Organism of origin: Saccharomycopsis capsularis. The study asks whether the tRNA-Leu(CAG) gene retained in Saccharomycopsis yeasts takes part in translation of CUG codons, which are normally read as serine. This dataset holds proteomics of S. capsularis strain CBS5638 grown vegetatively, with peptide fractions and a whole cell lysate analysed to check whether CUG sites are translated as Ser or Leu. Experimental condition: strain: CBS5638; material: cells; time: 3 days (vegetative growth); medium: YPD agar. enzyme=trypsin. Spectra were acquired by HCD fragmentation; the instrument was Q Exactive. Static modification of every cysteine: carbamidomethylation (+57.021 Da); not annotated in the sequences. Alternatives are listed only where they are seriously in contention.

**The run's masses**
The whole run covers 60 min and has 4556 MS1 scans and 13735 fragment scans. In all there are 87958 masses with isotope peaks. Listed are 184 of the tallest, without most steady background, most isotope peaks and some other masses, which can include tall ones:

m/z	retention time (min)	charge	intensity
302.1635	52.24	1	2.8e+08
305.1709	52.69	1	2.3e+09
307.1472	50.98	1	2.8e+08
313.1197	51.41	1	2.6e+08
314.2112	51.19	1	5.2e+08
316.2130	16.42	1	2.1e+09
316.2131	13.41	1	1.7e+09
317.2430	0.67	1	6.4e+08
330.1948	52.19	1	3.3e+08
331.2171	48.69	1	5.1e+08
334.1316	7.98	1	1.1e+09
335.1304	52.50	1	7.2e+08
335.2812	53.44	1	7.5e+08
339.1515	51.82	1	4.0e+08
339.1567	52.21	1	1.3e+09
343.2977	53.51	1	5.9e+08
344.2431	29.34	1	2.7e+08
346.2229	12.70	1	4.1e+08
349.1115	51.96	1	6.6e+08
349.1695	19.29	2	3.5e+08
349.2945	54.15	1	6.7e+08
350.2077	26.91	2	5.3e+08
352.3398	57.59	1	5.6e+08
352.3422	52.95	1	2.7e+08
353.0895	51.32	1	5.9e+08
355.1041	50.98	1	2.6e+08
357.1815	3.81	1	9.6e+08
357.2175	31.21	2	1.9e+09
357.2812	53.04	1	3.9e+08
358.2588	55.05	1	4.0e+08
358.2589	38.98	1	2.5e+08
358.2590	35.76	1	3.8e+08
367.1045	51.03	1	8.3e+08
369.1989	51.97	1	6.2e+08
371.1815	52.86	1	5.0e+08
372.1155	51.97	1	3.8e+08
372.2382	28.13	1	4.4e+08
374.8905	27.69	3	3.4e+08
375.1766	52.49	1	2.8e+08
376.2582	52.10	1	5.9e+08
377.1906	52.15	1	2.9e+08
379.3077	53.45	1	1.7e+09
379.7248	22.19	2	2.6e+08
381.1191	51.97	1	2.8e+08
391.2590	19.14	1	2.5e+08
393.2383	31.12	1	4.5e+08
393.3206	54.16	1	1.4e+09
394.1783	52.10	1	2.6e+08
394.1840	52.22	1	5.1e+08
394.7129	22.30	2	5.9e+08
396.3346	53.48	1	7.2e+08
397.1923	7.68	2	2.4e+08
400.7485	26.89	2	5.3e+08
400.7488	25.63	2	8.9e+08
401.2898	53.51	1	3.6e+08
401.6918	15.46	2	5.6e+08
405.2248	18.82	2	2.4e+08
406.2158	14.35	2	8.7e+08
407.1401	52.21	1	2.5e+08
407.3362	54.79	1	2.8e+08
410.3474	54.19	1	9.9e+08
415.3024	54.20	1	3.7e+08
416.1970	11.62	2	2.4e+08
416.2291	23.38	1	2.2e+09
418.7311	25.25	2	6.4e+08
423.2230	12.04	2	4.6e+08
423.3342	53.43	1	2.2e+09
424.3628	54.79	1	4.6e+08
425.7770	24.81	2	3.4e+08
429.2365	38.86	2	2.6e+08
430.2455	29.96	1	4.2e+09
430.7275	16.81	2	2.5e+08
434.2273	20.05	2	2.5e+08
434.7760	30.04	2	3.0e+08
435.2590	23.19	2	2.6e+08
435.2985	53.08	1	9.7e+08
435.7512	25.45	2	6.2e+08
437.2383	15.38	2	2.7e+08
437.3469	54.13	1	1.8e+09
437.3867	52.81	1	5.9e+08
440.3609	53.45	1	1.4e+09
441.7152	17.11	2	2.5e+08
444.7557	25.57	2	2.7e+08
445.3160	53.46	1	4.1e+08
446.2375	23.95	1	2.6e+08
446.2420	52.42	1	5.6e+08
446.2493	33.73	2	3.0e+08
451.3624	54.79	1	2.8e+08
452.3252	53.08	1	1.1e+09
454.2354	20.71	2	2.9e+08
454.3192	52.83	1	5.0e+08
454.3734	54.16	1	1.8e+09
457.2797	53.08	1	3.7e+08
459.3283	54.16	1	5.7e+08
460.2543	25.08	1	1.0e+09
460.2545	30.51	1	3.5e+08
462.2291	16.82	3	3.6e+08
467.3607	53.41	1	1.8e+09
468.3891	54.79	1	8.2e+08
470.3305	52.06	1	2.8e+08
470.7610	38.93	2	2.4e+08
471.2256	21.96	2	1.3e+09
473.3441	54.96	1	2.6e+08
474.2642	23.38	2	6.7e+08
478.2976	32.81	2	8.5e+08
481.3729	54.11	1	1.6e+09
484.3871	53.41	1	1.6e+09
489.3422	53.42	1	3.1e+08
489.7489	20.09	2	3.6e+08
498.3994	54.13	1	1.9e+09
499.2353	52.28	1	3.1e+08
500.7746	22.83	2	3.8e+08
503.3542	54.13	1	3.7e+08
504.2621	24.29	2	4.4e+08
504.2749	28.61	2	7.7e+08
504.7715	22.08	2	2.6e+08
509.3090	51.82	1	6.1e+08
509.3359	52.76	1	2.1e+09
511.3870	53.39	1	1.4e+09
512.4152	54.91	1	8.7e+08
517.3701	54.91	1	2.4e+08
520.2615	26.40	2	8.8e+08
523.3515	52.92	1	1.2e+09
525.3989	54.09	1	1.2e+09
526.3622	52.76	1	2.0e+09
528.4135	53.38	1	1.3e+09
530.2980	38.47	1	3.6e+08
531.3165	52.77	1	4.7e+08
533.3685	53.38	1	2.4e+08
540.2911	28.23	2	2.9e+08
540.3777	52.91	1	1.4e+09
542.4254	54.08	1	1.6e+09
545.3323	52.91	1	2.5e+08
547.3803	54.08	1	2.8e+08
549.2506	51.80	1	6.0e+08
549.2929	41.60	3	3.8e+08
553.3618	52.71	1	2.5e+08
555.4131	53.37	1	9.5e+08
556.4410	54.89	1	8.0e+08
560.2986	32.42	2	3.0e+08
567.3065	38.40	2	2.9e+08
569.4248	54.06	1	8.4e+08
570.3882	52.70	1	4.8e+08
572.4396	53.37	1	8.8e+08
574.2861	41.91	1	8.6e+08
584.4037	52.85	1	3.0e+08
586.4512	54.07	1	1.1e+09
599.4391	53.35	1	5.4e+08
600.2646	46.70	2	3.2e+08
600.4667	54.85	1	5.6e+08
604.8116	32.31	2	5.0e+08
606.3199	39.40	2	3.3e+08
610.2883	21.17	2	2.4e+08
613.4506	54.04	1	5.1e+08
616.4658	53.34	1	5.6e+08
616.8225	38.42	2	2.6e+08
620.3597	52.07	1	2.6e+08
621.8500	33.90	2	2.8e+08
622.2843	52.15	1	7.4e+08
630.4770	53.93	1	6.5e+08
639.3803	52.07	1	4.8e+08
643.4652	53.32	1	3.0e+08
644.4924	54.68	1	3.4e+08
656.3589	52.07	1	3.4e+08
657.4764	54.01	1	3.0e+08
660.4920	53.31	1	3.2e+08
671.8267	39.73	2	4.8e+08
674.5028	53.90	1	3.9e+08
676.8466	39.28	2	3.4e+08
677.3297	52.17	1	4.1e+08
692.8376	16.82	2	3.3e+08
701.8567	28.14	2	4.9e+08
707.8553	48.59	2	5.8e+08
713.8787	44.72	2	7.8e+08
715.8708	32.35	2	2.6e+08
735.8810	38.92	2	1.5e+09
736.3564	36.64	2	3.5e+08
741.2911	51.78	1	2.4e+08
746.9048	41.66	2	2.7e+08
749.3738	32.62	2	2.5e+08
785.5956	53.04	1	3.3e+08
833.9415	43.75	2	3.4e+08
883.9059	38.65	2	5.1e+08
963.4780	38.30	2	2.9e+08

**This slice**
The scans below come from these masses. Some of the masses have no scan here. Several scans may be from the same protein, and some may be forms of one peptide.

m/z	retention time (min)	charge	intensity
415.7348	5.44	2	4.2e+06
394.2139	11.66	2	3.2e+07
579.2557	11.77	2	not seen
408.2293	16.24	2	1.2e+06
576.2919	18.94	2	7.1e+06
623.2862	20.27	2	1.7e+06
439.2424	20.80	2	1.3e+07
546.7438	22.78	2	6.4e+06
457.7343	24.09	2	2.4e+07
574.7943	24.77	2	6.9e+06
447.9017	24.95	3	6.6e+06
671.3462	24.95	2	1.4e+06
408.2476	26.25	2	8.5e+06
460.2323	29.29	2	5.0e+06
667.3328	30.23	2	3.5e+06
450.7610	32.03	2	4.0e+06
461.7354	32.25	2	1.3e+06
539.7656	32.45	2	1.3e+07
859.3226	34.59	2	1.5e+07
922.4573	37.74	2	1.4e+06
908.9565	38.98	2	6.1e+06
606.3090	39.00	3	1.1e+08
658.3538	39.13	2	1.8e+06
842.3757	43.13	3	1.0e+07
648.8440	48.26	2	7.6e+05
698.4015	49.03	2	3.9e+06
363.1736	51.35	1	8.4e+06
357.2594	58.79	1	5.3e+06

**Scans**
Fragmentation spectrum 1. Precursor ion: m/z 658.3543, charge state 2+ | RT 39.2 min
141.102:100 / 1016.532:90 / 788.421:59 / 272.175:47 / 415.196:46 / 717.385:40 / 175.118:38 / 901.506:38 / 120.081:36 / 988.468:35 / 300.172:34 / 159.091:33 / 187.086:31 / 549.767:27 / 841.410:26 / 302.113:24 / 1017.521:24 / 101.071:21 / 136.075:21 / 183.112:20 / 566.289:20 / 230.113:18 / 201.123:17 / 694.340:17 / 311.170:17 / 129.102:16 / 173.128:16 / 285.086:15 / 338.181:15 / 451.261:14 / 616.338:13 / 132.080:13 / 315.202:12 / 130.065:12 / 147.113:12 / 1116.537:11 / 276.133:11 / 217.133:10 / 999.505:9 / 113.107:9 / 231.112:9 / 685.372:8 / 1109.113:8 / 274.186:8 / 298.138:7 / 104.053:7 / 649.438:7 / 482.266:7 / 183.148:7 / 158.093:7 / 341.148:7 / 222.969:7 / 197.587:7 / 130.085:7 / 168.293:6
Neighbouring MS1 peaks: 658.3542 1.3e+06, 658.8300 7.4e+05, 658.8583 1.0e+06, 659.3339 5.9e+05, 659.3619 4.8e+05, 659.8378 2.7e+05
Peaks accounted for: 175.118 (y1+) | 274.186 (y2+) | 616.338 (y5+) | 717.385 (y6+) | 788.421 (y7+) | 901.506 (y8+) | 451.261 (y8++) | 1016.532 (y9+) | 300.172 (b2+) | 415.196 (b3+) | 158.093 (y1-NH3+) | 999.505 (y9-NH3+) | 272.175 (a2+) | 302.113 (WD internal) | 159.091 (W immonium)
Matches:
1. LWDLATNEVVR: almost certain

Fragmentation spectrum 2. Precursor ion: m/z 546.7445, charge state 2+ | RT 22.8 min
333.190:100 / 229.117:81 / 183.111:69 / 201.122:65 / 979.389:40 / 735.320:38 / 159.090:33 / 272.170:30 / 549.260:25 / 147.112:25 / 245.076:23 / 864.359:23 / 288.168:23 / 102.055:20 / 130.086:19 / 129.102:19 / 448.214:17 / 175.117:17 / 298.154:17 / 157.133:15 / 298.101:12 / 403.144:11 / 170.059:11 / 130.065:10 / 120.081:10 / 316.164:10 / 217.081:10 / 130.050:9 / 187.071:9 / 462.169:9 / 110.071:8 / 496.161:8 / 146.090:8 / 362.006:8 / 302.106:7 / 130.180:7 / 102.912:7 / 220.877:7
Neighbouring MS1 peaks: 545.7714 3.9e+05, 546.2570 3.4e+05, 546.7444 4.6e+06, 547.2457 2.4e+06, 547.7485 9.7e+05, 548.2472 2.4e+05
Peaks accounted for: 147.112 (y1+) | 333.190 (y2+) | 448.214 (y3+) | 549.260 (y4+) | 735.320 (y6+) | 864.359 (y7+) | 979.389 (y8+) | 229.117 (b2+) | 129.102 (y1-H2O+) | 130.086 (y1-NH3+) | 316.164 (y2-NH3+) | 201.122 (a2+) | 187.071 (EG internal) | 217.081 (TD internal) | 245.076 (DE internal) | 403.144 (GETD internal) | 102.055 (E immonium) | 159.090 (W immonium)
Matches:
1. LDEGETDWK: almost certain

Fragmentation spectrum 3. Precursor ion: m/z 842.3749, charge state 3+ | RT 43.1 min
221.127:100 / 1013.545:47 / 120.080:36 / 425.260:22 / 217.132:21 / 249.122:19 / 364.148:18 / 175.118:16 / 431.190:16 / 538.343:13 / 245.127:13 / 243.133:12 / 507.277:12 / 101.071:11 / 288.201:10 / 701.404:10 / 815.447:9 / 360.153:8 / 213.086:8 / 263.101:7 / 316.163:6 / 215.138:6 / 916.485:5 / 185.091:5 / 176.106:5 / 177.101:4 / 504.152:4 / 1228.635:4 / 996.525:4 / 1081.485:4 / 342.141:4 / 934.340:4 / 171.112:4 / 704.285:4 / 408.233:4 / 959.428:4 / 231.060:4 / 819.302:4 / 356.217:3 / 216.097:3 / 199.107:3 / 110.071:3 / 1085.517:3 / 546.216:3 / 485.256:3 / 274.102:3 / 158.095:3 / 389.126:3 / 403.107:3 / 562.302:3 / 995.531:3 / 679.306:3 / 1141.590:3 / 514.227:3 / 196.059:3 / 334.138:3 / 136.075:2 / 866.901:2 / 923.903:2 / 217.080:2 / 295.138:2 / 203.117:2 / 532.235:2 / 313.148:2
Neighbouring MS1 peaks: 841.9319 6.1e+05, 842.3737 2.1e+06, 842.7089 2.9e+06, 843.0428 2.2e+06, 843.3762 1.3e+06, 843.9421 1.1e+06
Peaks accounted for: -
Matches: no confident match

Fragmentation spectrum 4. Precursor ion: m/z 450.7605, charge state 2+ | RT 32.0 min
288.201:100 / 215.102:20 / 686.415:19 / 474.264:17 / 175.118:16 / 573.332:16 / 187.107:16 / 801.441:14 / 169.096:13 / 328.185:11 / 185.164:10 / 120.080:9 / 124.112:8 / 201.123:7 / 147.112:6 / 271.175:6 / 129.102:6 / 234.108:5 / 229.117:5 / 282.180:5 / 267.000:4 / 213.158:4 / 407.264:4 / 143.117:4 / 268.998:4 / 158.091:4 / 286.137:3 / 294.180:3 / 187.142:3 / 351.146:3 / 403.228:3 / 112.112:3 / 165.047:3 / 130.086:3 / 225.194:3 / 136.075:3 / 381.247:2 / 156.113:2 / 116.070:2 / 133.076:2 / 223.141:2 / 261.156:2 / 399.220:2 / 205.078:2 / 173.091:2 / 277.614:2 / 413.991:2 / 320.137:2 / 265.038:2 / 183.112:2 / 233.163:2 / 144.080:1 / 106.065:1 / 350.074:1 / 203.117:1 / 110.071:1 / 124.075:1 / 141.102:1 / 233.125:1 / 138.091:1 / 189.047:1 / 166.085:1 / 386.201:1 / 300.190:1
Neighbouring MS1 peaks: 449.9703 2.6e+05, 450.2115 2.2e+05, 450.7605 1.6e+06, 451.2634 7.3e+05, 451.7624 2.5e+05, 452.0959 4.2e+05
Peaks accounted for: 175.118 (y1+) | 288.201 (y2+) | 403.228 (y3+) | 474.264 (y4+) | 573.332 (y5+) | 686.415 (y6+) | 801.441 (y7+) | 215.102 (b2+) | 328.185 (b3+) | 158.091 (y1-NH3+) | 271.175 (y2-NH3+) | 386.201 (y3-NH3+) | 187.107 (a2+) | 300.190 (a3+) | 185.164 (LV-CO internal) | 201.123 (DL-CO internal) | 213.158 (LV internal) | 229.117 (DL internal) | 286.137 (VAD internal) | 399.220 (DLVA internal)
Matches:
1. VDLVADIR: almost certain

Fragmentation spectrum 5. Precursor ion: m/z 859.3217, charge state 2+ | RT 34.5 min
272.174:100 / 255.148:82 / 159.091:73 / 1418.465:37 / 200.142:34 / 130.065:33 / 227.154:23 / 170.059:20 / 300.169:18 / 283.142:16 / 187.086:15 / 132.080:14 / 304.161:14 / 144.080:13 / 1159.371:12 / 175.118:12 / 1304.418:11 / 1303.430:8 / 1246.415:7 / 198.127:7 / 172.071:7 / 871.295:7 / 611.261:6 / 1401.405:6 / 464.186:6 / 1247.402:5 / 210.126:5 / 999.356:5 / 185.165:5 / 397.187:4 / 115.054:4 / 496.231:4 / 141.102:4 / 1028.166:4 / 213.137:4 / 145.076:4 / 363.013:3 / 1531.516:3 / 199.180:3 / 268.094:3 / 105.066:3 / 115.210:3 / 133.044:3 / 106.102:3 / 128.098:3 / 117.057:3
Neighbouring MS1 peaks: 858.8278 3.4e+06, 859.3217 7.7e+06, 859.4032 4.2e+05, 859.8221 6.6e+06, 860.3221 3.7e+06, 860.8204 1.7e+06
Peaks accounted for: -
Matches: unassigned

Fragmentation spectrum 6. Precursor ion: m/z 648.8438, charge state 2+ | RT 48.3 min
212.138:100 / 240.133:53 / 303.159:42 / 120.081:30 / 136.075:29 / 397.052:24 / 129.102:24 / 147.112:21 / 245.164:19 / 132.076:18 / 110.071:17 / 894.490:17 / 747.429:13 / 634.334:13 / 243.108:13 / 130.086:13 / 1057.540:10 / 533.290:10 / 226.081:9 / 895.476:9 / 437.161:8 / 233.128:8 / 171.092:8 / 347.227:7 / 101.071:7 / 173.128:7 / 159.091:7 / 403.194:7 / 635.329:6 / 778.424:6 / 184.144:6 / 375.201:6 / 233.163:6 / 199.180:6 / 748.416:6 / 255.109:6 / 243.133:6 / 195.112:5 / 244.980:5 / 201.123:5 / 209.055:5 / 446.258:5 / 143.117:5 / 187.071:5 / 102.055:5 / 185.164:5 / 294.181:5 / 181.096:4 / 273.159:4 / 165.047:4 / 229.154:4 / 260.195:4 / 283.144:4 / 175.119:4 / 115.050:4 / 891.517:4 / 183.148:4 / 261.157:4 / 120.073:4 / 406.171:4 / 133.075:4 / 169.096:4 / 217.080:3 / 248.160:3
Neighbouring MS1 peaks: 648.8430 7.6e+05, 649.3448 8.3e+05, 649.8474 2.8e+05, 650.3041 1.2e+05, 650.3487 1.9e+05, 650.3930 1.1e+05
Peaks accounted for: 147.112 (y1+) | 294.181 (y2+) | 778.424 (y6+) | 891.517 (y7+) | 446.258 (y7++) | 243.108 (b2+) | 406.171 (b3+) | 129.102 (y1-H2O+) | 130.086 (y1-NH3+) | 226.081 (b2-NH3+) | 101.071 (Q immonium) | 102.055 (E immonium) | 120.081 (F immonium) | 136.075 (Y immonium)
Matches:
1. NQYLIEELFK: more likely than not

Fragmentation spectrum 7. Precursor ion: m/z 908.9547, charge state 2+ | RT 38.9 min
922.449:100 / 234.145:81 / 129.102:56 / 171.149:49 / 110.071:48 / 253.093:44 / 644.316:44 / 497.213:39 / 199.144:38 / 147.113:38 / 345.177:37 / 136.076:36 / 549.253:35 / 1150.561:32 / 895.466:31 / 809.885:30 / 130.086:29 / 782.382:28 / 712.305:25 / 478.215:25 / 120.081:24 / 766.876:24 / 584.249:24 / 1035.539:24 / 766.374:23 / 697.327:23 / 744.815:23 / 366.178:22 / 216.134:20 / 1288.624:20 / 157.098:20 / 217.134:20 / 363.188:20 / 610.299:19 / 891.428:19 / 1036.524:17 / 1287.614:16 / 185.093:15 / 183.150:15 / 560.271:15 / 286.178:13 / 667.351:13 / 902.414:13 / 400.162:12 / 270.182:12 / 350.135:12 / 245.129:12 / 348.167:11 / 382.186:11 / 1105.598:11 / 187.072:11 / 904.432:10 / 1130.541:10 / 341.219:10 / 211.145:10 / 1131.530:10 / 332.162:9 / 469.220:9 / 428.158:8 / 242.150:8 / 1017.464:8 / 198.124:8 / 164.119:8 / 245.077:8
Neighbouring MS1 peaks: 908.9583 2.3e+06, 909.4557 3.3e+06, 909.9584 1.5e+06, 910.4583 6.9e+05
Peaks accounted for: 147.113 (y1+) | 234.145 (y2+) | 363.188 (y3+) | 478.215 (y4+) | 549.253 (y5+) | 712.305 (y6+) | 922.449 (y8+) | 1035.539 (y9+) | 1150.561 (y10+) | 1287.614 (y11+) | 644.316 (y11++) | 766.374 (y13++) | 809.885 (y14++) | 199.144 (b2+) | 286.178 (b3+) | 667.351 (b6+) | 782.382 (b7+) | 895.466 (b8+) | 1105.598 (b10+) | 129.102 (y1-H2O+) | 130.086 (y1-NH3+) | 216.134 (y2-H2O+) | 345.177 (y3-H2O+) | 904.432 (y8-H2O+) | 171.149 (a2+) | 157.098 (SP-CO internal) | 183.150 (IP-CO internal) | 185.093 (SP internal) | 187.072 (AD internal) | 211.145 (IP internal) | 217.134 (PF-CO internal) | 245.077 (DE internal) | 245.129 (PF internal) | 253.093 (HD internal) | 332.162 (SPF internal) | 350.135 (YAD internal) | 366.178 (HDI internal) | 382.186 (PFH internal) | 400.162 (FHD internal) | 469.220 (SPFH internal) | 497.213 (PFHD internal) | 560.271 (PLYAD internal) | 610.299 (PFHDI internal) | 110.071 (H immonium) | 120.081 (F immonium) | 136.076 (Y immonium) | 766.876 (y13++ isotope) | 1288.624 (y11+ isotope)
Matches:
1. VVSPFHDIPLYADESK: almost certain

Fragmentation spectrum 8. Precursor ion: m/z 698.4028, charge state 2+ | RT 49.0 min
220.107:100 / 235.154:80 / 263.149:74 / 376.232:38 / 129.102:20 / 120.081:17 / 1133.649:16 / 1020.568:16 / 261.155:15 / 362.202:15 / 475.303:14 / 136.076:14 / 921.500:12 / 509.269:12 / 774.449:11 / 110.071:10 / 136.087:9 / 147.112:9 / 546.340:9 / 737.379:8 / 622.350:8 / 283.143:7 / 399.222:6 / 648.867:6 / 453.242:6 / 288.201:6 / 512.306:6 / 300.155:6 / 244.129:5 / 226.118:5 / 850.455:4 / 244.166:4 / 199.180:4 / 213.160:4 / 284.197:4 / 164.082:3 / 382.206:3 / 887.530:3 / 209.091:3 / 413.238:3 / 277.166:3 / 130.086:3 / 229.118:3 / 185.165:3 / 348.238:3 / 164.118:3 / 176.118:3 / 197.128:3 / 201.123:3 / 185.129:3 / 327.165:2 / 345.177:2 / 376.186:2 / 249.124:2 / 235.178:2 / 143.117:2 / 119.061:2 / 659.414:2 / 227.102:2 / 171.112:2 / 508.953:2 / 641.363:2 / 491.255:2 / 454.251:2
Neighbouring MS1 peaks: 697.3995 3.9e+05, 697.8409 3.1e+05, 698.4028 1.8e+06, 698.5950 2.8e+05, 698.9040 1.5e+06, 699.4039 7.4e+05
Peaks accounted for: 147.112 (y1+) | 261.155 (y2+) | 362.202 (y3+) | 509.269 (y4+) | 622.350 (y5+) | 737.379 (y6+) | 850.455 (y7+) | 921.500 (y8+) | 1020.568 (y9+) | 1133.649 (y10+) | 263.149 (b2+) | 376.232 (b3+) | 475.303 (b4+) | 546.340 (b5+) | 659.414 (b6+) | 774.449 (b7+) | 887.530 (b8+) | 129.102 (y1-H2O+) | 130.086 (y1-NH3+) | 244.129 (y2-NH3+) | 345.177 (y3-NH3+) | 491.255 (y4-H2O+) | 235.154 (a2+) | 348.238 (a3+) | 143.117 (VA-CO internal) | 171.112 (VA internal) | 185.129 (AI internal) | 185.165 (LV-CO internal) | 201.123 (ID-CO internal) | 213.160 (LV internal) | 229.118 (ID internal) | 249.124 (FT internal) | 284.197 (LVA internal) | 300.155 (AID internal) | 376.186 (DIF internal) | 399.222 (VAID internal) | 413.238 (AIDI internal) | 110.071 (H immonium) | 120.081 (F immonium)
Matches:
1. [Delta:H(2)C(2)]-VHLVAIDIFTNK: highly likely

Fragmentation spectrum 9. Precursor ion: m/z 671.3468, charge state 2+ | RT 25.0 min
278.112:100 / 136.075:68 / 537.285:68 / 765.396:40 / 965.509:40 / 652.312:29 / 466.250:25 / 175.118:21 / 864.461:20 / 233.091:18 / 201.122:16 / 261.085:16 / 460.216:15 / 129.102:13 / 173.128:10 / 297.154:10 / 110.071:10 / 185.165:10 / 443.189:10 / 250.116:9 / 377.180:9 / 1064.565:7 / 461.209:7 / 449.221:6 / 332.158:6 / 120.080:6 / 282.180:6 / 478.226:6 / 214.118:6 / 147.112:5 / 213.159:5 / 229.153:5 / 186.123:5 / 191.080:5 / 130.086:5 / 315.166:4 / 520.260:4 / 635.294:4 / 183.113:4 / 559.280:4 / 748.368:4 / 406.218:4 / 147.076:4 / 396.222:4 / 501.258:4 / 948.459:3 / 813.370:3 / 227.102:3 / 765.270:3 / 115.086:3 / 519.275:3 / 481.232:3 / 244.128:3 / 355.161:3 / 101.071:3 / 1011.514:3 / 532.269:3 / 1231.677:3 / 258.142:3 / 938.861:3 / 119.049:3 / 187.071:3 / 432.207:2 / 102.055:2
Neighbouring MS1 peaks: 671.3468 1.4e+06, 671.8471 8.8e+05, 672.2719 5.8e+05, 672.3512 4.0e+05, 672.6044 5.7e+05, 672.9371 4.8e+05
Peaks accounted for: 175.118 (y1+) | 466.250 (y4+) | 537.285 (y5+) | 652.312 (y6+) | 765.396 (y7+) | 864.461 (y8+) | 965.509 (y9+) | 278.112 (b2+) | 377.180 (b3+) | 478.226 (b4+) | 449.221 (y4-NH3+) | 520.260 (y5-NH3+) | 748.368 (y7-NH3+) | 261.085 (b2-NH3+) | 460.216 (b4-H2O+) | 559.280 (b5-H2O+) | 250.116 (a2+) | 173.128 (VT-CO internal) | 183.113 (VT-H2O internal) | 185.165 (VI-CO internal) | 186.123 (NV-CO internal) | 187.071 (DA internal) | 201.122 (VT internal) | 213.159 (VI internal) | 214.118 (NV internal) | 297.154 (NVT-H2O internal) | 315.166 (NVT internal) | 110.071 (H immonium) | 136.075 (Y immonium)
Matches:
1. YNVTVIDAPGHR: almost certain

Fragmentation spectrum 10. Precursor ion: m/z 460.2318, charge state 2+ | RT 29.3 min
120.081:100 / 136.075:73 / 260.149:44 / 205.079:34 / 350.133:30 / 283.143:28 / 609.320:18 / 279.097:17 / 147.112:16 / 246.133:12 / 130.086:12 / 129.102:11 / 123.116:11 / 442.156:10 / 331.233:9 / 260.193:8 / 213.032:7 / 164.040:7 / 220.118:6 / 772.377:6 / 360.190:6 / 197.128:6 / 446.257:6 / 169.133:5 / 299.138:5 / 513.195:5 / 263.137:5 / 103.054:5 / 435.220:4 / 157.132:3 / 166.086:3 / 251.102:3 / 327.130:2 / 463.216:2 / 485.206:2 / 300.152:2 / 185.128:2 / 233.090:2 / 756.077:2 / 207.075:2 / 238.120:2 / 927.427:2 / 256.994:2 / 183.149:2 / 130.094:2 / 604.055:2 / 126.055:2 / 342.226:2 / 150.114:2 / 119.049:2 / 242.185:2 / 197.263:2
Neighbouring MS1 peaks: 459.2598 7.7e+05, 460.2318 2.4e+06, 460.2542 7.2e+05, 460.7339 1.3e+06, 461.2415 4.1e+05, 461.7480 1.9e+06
Peaks accounted for: 147.112 (y1+) | 260.193 (y2+) | 331.233 (y3+) | 446.257 (y4+) | 609.320 (y5+) | 772.377 (y6+) | 129.102 (y1-H2O+) | 130.086 (y1-NH3+) | 242.185 (y2-H2O+) | 283.143 (a2+) | 157.132 (AI-CO internal) | 185.128 (AI internal) | 251.102 (YD-CO internal) | 279.097 (YD internal) | 299.138 (YY-CO internal) | 300.152 (DAI internal) | 327.130 (YY internal) | 350.133 (YDA internal) | 442.156 (YYD internal) | 463.216 (YDAI internal) | 513.195 (YYDA internal) | 120.081 (F immonium) | 136.075 (Y immonium)
Matches:
1. FYYDAIK: almost certain

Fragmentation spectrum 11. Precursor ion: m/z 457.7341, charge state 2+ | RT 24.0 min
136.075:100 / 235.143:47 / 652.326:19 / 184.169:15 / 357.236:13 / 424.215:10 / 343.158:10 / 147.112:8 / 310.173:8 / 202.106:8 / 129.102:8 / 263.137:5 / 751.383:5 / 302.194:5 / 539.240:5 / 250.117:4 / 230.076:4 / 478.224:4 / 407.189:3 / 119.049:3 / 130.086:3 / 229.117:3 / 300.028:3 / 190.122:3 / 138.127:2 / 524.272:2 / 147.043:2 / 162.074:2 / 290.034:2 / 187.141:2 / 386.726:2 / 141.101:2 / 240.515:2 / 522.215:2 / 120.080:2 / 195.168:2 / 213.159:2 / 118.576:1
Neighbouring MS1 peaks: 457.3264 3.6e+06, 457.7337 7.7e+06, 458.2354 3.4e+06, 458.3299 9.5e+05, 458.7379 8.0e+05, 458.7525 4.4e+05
Peaks accounted for: 147.112 (y1+) | 310.173 (y2+) | 424.215 (y3+) | 539.240 (y4+) | 652.326 (y5+) | 751.383 (y6+) | 263.137 (b2+) | 129.102 (y1-H2O+) | 130.086 (y1-NH3+) | 407.189 (y3-NH3+) | 522.215 (y4-NH3+) | 235.143 (a2+) | 213.159 (VL internal) | 229.117 (LD internal) | 230.076 (DN internal) | 343.158 (LDN internal) | 136.075 (Y immonium)
Matches:
1. YVLDNYK: almost certain

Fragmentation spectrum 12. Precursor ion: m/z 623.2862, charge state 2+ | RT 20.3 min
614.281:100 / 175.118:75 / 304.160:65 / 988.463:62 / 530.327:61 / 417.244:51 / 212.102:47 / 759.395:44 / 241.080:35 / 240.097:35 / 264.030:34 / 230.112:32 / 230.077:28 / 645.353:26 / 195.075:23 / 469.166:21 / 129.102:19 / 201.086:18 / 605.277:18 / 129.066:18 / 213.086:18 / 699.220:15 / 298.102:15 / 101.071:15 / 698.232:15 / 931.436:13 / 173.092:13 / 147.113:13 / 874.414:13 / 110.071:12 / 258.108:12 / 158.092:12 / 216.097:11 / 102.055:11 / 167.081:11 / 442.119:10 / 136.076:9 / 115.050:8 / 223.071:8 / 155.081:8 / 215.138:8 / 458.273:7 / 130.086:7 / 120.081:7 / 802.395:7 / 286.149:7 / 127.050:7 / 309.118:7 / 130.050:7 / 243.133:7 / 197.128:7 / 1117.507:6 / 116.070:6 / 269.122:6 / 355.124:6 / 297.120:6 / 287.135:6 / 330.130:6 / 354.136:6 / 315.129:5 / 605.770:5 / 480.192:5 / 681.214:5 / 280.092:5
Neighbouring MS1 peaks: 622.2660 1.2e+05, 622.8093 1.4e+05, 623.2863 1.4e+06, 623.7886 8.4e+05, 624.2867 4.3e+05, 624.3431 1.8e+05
Peaks accounted for: 175.118 (y1+) | 304.160 (y2+) | 417.244 (y3+) | 530.327 (y4+) | 645.353 (y5+) | 759.395 (y6+) | 931.436 (y8+) | 988.463 (y9+) | 1117.507 (y10+) | 258.108 (b2+) | 315.129 (b3+) | 158.092 (y1-NH3+) | 286.149 (y2-H2O+) | 240.097 (b2-H2O+) | 241.080 (b2-NH3+) | 297.120 (b3-H2O+) | 298.102 (b3-NH3+) | 354.136 (b4-H2O+) | 355.124 (b4-NH3+) | 469.166 (b5-H2O+) | 698.232 (b7-H2O+) | 699.220 (b7-NH3+) | 101.071 (a1+) | 230.112 (a2+) | 287.135 (a3+) | 614.281 (precursor-H2O++) | 115.050 (GG internal) | 215.138 (IE-CO internal) | 230.077 (DN internal) | 243.133 (IE internal) | 102.055 (E immonium)
Matches:
1. QQ[Deamidated]GGDNDLIER: almost certain

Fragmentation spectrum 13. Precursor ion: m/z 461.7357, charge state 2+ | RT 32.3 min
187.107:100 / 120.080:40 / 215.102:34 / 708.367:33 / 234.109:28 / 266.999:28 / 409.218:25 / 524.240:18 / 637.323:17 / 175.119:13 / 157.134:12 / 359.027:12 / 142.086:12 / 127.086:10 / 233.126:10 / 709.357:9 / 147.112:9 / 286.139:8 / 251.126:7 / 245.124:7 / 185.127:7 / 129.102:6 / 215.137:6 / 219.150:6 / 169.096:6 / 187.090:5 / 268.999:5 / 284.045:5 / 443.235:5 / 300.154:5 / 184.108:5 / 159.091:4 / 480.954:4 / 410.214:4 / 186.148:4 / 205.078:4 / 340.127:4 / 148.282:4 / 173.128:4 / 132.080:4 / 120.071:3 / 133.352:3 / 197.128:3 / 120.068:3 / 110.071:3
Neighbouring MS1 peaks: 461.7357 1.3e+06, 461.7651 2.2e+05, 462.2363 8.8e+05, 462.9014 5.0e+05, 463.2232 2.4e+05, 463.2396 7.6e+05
Peaks accounted for: 175.119 (y1+) | 409.218 (y3+) | 524.240 (y4+) | 637.323 (y5+) | 708.367 (y6+) | 215.102 (b2+) | 286.139 (b3+) | 245.124 (y2-NH3+) | 187.107 (a2+) | 157.134 (AL-CO internal) | 185.127 (AL internal) | 300.154 (ALD internal) | 120.080 (F immonium)
Matches:
1. DVALDFSR: almost certain

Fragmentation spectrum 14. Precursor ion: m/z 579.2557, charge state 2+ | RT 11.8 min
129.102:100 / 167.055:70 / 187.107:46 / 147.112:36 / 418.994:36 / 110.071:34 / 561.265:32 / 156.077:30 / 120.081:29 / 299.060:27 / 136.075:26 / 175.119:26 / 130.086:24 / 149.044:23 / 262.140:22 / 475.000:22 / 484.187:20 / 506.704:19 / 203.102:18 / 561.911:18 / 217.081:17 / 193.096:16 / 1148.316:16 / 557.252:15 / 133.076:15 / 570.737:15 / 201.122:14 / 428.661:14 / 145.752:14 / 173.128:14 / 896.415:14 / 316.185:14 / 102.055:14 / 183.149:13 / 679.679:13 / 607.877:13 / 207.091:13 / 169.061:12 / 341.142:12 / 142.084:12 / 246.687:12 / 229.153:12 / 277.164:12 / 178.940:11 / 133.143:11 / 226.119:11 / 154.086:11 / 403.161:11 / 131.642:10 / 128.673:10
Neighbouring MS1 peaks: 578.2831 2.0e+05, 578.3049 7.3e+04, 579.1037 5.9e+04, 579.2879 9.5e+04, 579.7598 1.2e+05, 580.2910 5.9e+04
Peaks accounted for: -
Matches: no reliable match

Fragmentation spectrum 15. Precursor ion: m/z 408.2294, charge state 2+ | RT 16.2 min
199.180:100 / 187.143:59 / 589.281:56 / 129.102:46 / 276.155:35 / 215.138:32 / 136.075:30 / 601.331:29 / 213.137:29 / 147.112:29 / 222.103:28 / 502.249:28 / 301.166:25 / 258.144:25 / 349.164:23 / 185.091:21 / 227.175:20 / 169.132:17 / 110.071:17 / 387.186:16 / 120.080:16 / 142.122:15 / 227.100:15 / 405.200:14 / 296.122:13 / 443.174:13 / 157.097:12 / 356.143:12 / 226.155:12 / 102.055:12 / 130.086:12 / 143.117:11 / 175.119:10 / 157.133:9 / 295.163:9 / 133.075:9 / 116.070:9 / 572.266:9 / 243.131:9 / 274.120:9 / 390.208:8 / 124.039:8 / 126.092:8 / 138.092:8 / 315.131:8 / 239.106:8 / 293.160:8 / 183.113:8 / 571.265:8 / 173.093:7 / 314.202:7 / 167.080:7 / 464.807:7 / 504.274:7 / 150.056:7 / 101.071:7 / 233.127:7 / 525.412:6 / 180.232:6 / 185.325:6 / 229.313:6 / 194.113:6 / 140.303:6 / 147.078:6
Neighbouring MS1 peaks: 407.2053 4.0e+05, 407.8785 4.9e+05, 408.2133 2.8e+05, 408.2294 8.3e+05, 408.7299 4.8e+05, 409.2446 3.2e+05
Peaks accounted for: 147.112 (y1+) | 276.155 (y2+) | 405.200 (y3+) | 502.249 (y4+) | 589.281 (y5+) | 227.175 (b2+) | 129.102 (y1-H2O+) | 130.086 (y1-NH3+) | 258.144 (y2-H2O+) | 387.186 (y3-H2O+) | 571.265 (y5-H2O+) | 199.180 (a2+) | 356.143 (PEE internal) | 443.174 (SPEE internal) | 102.055 (E immonium)
Matches:
1. LLSPEEK: highly likely

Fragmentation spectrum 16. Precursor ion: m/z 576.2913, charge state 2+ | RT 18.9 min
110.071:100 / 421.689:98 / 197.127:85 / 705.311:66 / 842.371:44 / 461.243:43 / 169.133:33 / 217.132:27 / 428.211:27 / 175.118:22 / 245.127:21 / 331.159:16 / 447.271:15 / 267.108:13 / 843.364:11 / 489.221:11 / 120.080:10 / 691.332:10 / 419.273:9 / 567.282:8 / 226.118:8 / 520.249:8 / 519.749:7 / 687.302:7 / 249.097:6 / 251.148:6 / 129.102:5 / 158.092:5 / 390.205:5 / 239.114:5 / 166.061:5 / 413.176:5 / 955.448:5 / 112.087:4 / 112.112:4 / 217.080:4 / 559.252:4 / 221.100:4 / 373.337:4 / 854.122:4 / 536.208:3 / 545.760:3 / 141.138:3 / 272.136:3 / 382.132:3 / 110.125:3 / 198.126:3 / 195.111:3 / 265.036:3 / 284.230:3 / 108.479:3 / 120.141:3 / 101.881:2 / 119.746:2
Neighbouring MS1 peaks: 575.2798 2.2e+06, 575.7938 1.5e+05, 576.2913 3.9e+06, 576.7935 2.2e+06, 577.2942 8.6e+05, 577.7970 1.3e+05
Peaks accounted for: 175.118 (y1+) | 390.205 (y3+) | 461.243 (y4+) | 705.311 (y6+) | 842.371 (y7+) | 421.689 (y7++) | 955.448 (y8+) | 197.127 (b2+) | 447.271 (b4+) | 691.332 (b6+) | 158.092 (y1-NH3+) | 272.136 (y2-NH3+) | 559.252 (y5-NH3+) | 687.302 (y6-H2O+) | 413.176 (y7-NH3++) | 112.112 (a1+) | 169.133 (a2+) | 419.273 (a4+) | 567.282 (precursor-H2O++) | 239.114 (HE-CO internal) | 249.097 (HE-H2O internal) | 251.148 (IH internal) | 267.108 (HE internal) | 382.132 (HED internal) | 110.071 (H immonium) | 112.087 (R-NH3 immonium)
Matches:
1. [Delta:H(2)C(2)]-LGIHEDATNR: more likely than not

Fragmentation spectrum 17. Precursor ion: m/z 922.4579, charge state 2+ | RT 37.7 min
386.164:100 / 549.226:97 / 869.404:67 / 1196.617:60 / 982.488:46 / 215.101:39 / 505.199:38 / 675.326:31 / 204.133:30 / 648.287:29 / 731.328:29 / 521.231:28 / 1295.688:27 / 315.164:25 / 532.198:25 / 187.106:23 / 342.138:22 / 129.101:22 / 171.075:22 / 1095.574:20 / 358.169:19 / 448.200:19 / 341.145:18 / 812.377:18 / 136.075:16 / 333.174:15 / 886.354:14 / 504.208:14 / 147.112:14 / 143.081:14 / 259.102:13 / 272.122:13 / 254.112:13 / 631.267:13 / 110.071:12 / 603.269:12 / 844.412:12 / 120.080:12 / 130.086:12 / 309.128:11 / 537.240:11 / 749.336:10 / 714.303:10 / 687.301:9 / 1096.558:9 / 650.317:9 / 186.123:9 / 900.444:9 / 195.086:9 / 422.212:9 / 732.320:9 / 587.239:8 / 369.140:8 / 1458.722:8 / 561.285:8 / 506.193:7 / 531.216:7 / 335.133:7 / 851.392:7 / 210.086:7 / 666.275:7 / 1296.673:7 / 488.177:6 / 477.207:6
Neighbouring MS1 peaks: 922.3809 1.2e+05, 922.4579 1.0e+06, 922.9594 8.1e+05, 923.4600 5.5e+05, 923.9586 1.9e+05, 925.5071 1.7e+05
Peaks accounted for: 147.112 (y1+) | 204.133 (y2+) | 333.174 (y3+) | 1095.574 (y10+) | 1196.617 (y11+) | 1295.688 (y12+) | 215.101 (b2+) | 272.122 (b3+) | 386.164 (b4+) | 549.226 (b5+) | 648.287 (b6+) | 749.336 (b7+) | 129.101 (y1-H2O+) | 130.086 (y1-NH3+) | 186.123 (y2-H2O+) | 315.164 (y3-H2O+) | 254.112 (b3-H2O+) | 369.140 (b4-NH3+) | 531.216 (b5-H2O+) | 532.198 (b5-NH3+) | 631.267 (b6-NH3+) | 731.328 (b7-H2O+) | 732.320 (b7-NH3+) | 812.377 (b15-NH3++) | 187.106 (a2+) | 358.169 (a4+) | 521.231 (a5+) | 195.086 (GH internal) | 259.102 (SGN internal) | 309.128 (GHN internal) | 335.133 (GNY internal) | 422.212 (IGHN internal) | 110.071 (H immonium) | 136.075 (Y immonium)
Matches:
1. [Delta:H(2)C(2)]-TSGNYVTVIGHNLEEGK: about even
2. [Delta:H(2)C(2)]-TSGNYVTIVGHNLEEGK: less likely

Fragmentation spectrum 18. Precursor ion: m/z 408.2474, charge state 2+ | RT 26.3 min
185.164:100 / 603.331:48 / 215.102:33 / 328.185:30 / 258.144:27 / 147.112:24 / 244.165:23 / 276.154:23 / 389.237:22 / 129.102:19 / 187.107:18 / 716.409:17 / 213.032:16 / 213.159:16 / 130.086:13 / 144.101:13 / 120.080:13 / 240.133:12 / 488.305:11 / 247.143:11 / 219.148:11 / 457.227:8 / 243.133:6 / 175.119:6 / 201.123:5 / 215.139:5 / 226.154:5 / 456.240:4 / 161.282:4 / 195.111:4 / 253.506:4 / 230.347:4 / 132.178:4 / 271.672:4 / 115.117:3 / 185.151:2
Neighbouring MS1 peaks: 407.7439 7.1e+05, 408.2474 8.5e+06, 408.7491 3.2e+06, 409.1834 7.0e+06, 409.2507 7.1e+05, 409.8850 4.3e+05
Peaks accounted for: 147.112 (y1+) | 276.154 (y2+) | 389.237 (y3+) | 488.305 (y4+) | 603.331 (y5+) | 213.159 (b2+) | 328.185 (b3+) | 129.102 (y1-H2O+) | 130.086 (y1-NH3+) | 258.144 (y2-H2O+) | 185.164 (a2+) | 187.107 (VD-CO internal) | 215.102 (VD internal) | 215.139 (LE-CO internal) | 243.133 (LE internal) | 457.227 (DVLE internal)
Matches:
1. IVDVLEK: almost certain

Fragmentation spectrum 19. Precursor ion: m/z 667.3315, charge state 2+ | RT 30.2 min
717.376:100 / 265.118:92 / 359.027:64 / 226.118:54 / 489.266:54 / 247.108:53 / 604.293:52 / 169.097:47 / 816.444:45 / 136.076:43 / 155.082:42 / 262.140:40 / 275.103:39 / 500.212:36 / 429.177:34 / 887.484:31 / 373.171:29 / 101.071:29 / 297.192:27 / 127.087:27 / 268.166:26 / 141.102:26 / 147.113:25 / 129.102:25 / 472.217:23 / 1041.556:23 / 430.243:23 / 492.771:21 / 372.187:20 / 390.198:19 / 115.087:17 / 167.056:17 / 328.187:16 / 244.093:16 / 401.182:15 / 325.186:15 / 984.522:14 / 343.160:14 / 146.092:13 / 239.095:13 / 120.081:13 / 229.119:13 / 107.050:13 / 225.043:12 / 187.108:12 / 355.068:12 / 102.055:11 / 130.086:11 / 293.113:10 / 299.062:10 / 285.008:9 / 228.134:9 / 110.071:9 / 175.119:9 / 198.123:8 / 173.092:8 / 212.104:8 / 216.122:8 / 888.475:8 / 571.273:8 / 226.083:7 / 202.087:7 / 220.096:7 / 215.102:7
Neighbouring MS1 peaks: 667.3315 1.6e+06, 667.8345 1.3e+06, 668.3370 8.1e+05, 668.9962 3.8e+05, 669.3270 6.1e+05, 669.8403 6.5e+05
Peaks accounted for: 147.113 (y1+) | 262.140 (y2+) | 604.293 (y5+) | 717.376 (y6+) | 816.444 (y7+) | 887.484 (y8+) | 492.771 (y9++) | 1041.556 (y10+) | 293.113 (b2+) | 129.102 (y1-H2O+) | 130.086 (y1-NH3+) | 373.171 (y3-H2O+) | 275.103 (b2-H2O+) | 429.177 (b4-H2O+) | 500.212 (b5-H2O+) | 102.055 (a1+) | 265.118 (a2+) | 127.087 (GP-CO internal) | 141.102 (PA-CO internal) | 155.082 (GP internal) | 169.097 (PA internal) | 226.118 (GPA internal) | 228.134 (IN internal) | 229.119 (VE internal) | 268.166 (PAV internal) | 325.186 (GPAV internal) | 343.160 (NVE internal) | 136.076 (Y immonium)
Matches:
1. EYGPAVINVEDK: almost certain

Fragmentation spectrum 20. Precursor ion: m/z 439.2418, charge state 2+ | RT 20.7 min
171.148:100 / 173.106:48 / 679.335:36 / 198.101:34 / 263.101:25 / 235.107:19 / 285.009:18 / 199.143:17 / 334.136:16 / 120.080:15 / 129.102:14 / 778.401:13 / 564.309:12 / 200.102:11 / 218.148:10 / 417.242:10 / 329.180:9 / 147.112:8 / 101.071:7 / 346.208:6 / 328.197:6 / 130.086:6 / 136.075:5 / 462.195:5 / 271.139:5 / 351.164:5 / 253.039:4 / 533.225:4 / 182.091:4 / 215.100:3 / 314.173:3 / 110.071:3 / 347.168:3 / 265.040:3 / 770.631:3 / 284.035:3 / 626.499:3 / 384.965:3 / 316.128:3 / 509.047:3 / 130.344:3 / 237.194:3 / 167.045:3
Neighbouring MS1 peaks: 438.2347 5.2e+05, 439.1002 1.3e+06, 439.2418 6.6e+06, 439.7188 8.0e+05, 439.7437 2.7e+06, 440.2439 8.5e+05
Peaks accounted for: 147.112 (y1+) | 218.148 (y2+) | 346.208 (y3+) | 417.242 (y4+) | 564.309 (y5+) | 679.335 (y6+) | 778.401 (y7+) | 199.143 (b2+) | 314.173 (b3+) | 129.102 (y1-H2O+) | 130.086 (y1-NH3+) | 328.197 (y3-H2O+) | 329.180 (y3-NH3+) | 171.148 (a2+) | 200.102 (AQ internal) | 215.100 (VD internal) | 235.107 (DF-CO internal) | 263.101 (DF internal) | 271.139 (AQA internal) | 334.136 (DFA internal) | 347.168 (FAQ internal) | 462.195 (DFAQ internal) | 101.071 (Q immonium) | 120.080 (F immonium)
Matches:
1. VVDFAQAK: almost certain

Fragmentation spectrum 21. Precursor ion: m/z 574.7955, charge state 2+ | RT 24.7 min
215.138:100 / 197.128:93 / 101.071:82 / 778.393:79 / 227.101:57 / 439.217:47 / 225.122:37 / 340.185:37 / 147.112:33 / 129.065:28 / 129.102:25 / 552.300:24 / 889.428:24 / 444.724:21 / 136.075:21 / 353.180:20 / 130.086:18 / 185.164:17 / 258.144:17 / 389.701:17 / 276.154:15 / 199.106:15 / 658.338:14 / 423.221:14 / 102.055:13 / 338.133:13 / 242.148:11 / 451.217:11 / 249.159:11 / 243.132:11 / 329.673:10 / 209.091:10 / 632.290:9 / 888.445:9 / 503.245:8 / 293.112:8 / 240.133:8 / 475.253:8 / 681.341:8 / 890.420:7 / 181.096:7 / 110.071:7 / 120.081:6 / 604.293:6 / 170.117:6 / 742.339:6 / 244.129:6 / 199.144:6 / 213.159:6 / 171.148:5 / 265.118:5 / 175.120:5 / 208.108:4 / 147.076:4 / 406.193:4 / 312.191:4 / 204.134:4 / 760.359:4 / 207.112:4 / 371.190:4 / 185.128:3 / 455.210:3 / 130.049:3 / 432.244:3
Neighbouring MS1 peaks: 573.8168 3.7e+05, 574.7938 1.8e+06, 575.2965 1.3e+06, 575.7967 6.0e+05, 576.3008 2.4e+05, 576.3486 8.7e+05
Peaks accounted for: -
Matches: unassigned

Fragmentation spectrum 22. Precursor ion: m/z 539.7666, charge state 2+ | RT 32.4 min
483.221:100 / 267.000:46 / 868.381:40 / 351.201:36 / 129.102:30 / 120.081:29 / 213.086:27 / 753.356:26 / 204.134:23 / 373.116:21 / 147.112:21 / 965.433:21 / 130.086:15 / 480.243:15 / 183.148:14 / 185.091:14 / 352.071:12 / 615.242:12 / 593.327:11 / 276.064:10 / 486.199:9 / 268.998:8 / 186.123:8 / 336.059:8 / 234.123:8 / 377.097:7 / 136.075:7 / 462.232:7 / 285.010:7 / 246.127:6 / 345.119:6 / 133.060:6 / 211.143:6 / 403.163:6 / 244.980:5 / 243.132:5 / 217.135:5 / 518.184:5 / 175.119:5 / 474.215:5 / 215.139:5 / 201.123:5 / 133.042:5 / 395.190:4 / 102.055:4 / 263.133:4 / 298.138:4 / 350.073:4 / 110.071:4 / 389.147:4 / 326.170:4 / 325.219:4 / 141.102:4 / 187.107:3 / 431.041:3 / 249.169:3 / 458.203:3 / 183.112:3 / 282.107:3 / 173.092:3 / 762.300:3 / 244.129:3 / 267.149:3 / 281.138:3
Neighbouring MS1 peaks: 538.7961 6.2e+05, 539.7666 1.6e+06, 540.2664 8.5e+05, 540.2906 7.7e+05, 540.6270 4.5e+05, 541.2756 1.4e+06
Peaks accounted for: -
Matches: none found

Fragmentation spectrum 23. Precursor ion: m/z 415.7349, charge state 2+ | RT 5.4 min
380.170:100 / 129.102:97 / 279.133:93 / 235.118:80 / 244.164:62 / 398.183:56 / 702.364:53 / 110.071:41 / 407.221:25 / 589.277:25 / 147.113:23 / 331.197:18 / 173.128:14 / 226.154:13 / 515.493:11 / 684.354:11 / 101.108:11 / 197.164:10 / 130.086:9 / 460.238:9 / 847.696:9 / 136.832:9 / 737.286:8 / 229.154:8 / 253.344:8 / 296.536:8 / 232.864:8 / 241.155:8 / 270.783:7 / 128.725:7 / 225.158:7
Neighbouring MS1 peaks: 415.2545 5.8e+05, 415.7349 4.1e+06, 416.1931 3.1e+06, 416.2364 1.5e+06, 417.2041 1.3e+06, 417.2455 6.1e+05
Peaks accounted for: 147.113 (y1+) | 244.164 (y2+) | 331.197 (y3+) | 460.238 (y4+) | 589.277 (y5+) | 702.364 (y6+) | 684.354 (b6+) | 129.102 (y1-H2O+) | 130.086 (y1-NH3+) | 226.154 (y2-H2O+) | 225.158 (b2-NH3+) | 101.108 (a1+) | 407.221 (precursor-NH3++)
Matches:
1. KLEESPK: almost certain

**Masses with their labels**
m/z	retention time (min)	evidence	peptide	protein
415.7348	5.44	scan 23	KLEESPK	Elongation factor 1-alpha (A0AAV5QFD5)
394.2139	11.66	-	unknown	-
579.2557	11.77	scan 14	unknown	-
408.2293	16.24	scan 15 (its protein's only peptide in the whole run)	LLSPEEK	M-AAA protease subunit (A0AAV5QNH4) (rests on one peptide)
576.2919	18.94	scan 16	[Delta:H(2)C(2)]-LGIHEDATNR (uncertain)	Hsp90 family chaperone (A0AAV5QG49), if the peptide is right
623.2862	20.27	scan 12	QQ[Deamidated]GGDNDLIER	Adenylosuccinate lyase (A0AAV5QGE6)
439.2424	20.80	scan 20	VVDFAQAK	Rab family GTPase (A0AAV5QVB4)
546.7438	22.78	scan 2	LDEGETDWK	Inorganic pyrophosphatase (A0AAV5QVN7)
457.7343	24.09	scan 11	YVLDNYK	alcohol dehydrogenase (A0AAV5QNU6)
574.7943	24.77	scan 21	unknown	-
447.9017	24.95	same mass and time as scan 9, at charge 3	YNVTVIDAPGHR	Elongation factor 1-alpha (A0AAV5QFD5)
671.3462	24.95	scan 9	YNVTVIDAPGHR	Elongation factor 1-alpha (A0AAV5QFD5)
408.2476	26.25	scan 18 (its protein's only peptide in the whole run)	IVDVLEK	Vps41 protein (A0AAV5QSQ1) (rests on one peptide)
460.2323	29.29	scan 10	FYYDAIK	Mannosyl-oligosaccharide glucosidase (A0AAV5QVM8)
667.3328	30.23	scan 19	EYGPAVINVEDK	GMP synthase [glutamine-hydrolyzing] (A0AAV5QM50)
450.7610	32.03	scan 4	VDLVADIR	Deoxyhypusine synthase (A0AAV5QRB1)
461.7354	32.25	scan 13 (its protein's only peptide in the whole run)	DVALDFSR	Mitochondrial 37S ribosomal protein (A0AAV5QJM3) (rests on one peptide)
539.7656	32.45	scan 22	unknown	-
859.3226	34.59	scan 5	unknown	-
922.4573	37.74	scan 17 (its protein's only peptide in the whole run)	[Delta:H(2)C(2)]-TSGNYVTVIGHNLEEGK (uncertain)	Ribosomal 60S subunit protein L2B (A0AAV5QVW7), if the peptide is right (rests on one peptide)
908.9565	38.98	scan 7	VVSPFHDIPLYADESK	Inorganic pyrophosphatase (A0AAV5QVN7)
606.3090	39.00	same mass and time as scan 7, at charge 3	VVSPFHDIPLYADESK	Inorganic pyrophosphatase (A0AAV5QVN7)
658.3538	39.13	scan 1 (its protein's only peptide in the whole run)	LWDLATNEVVR	Target of rapamycin complex subunit LST8 (A0AAV5QV40) (rests on one peptide)
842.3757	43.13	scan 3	unknown	-
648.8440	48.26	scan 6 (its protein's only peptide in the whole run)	NQYLIEELFK (uncertain)	Pre-mRNA-splicing factor CWC22 (A0AAV5QS16), if the peptide is right (rests on one peptide)
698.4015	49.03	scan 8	[Delta:H(2)C(2)]-VHLVAIDIFTNK	Eukaryotic translation initiation factor 5A (A0AAV5QQV7)
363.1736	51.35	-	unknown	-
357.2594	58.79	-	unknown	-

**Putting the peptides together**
- Scans 2 and 7: 2 peptides of Inorganic pyrophosphatase (DASC09_063420, A0AAV5QVN7, Saccharomycopsis crataegensis). These scans cover residues 26-41 and 147-155 of its 287 residues.
- Scans 9 and 23: 2 peptides of Elongation factor 1-alpha (DASC09_009800, A0AAV5QFD5, Saccharomycopsis crataegensis). These scans cover residues 85-96 and 384-390 of its 459 residues.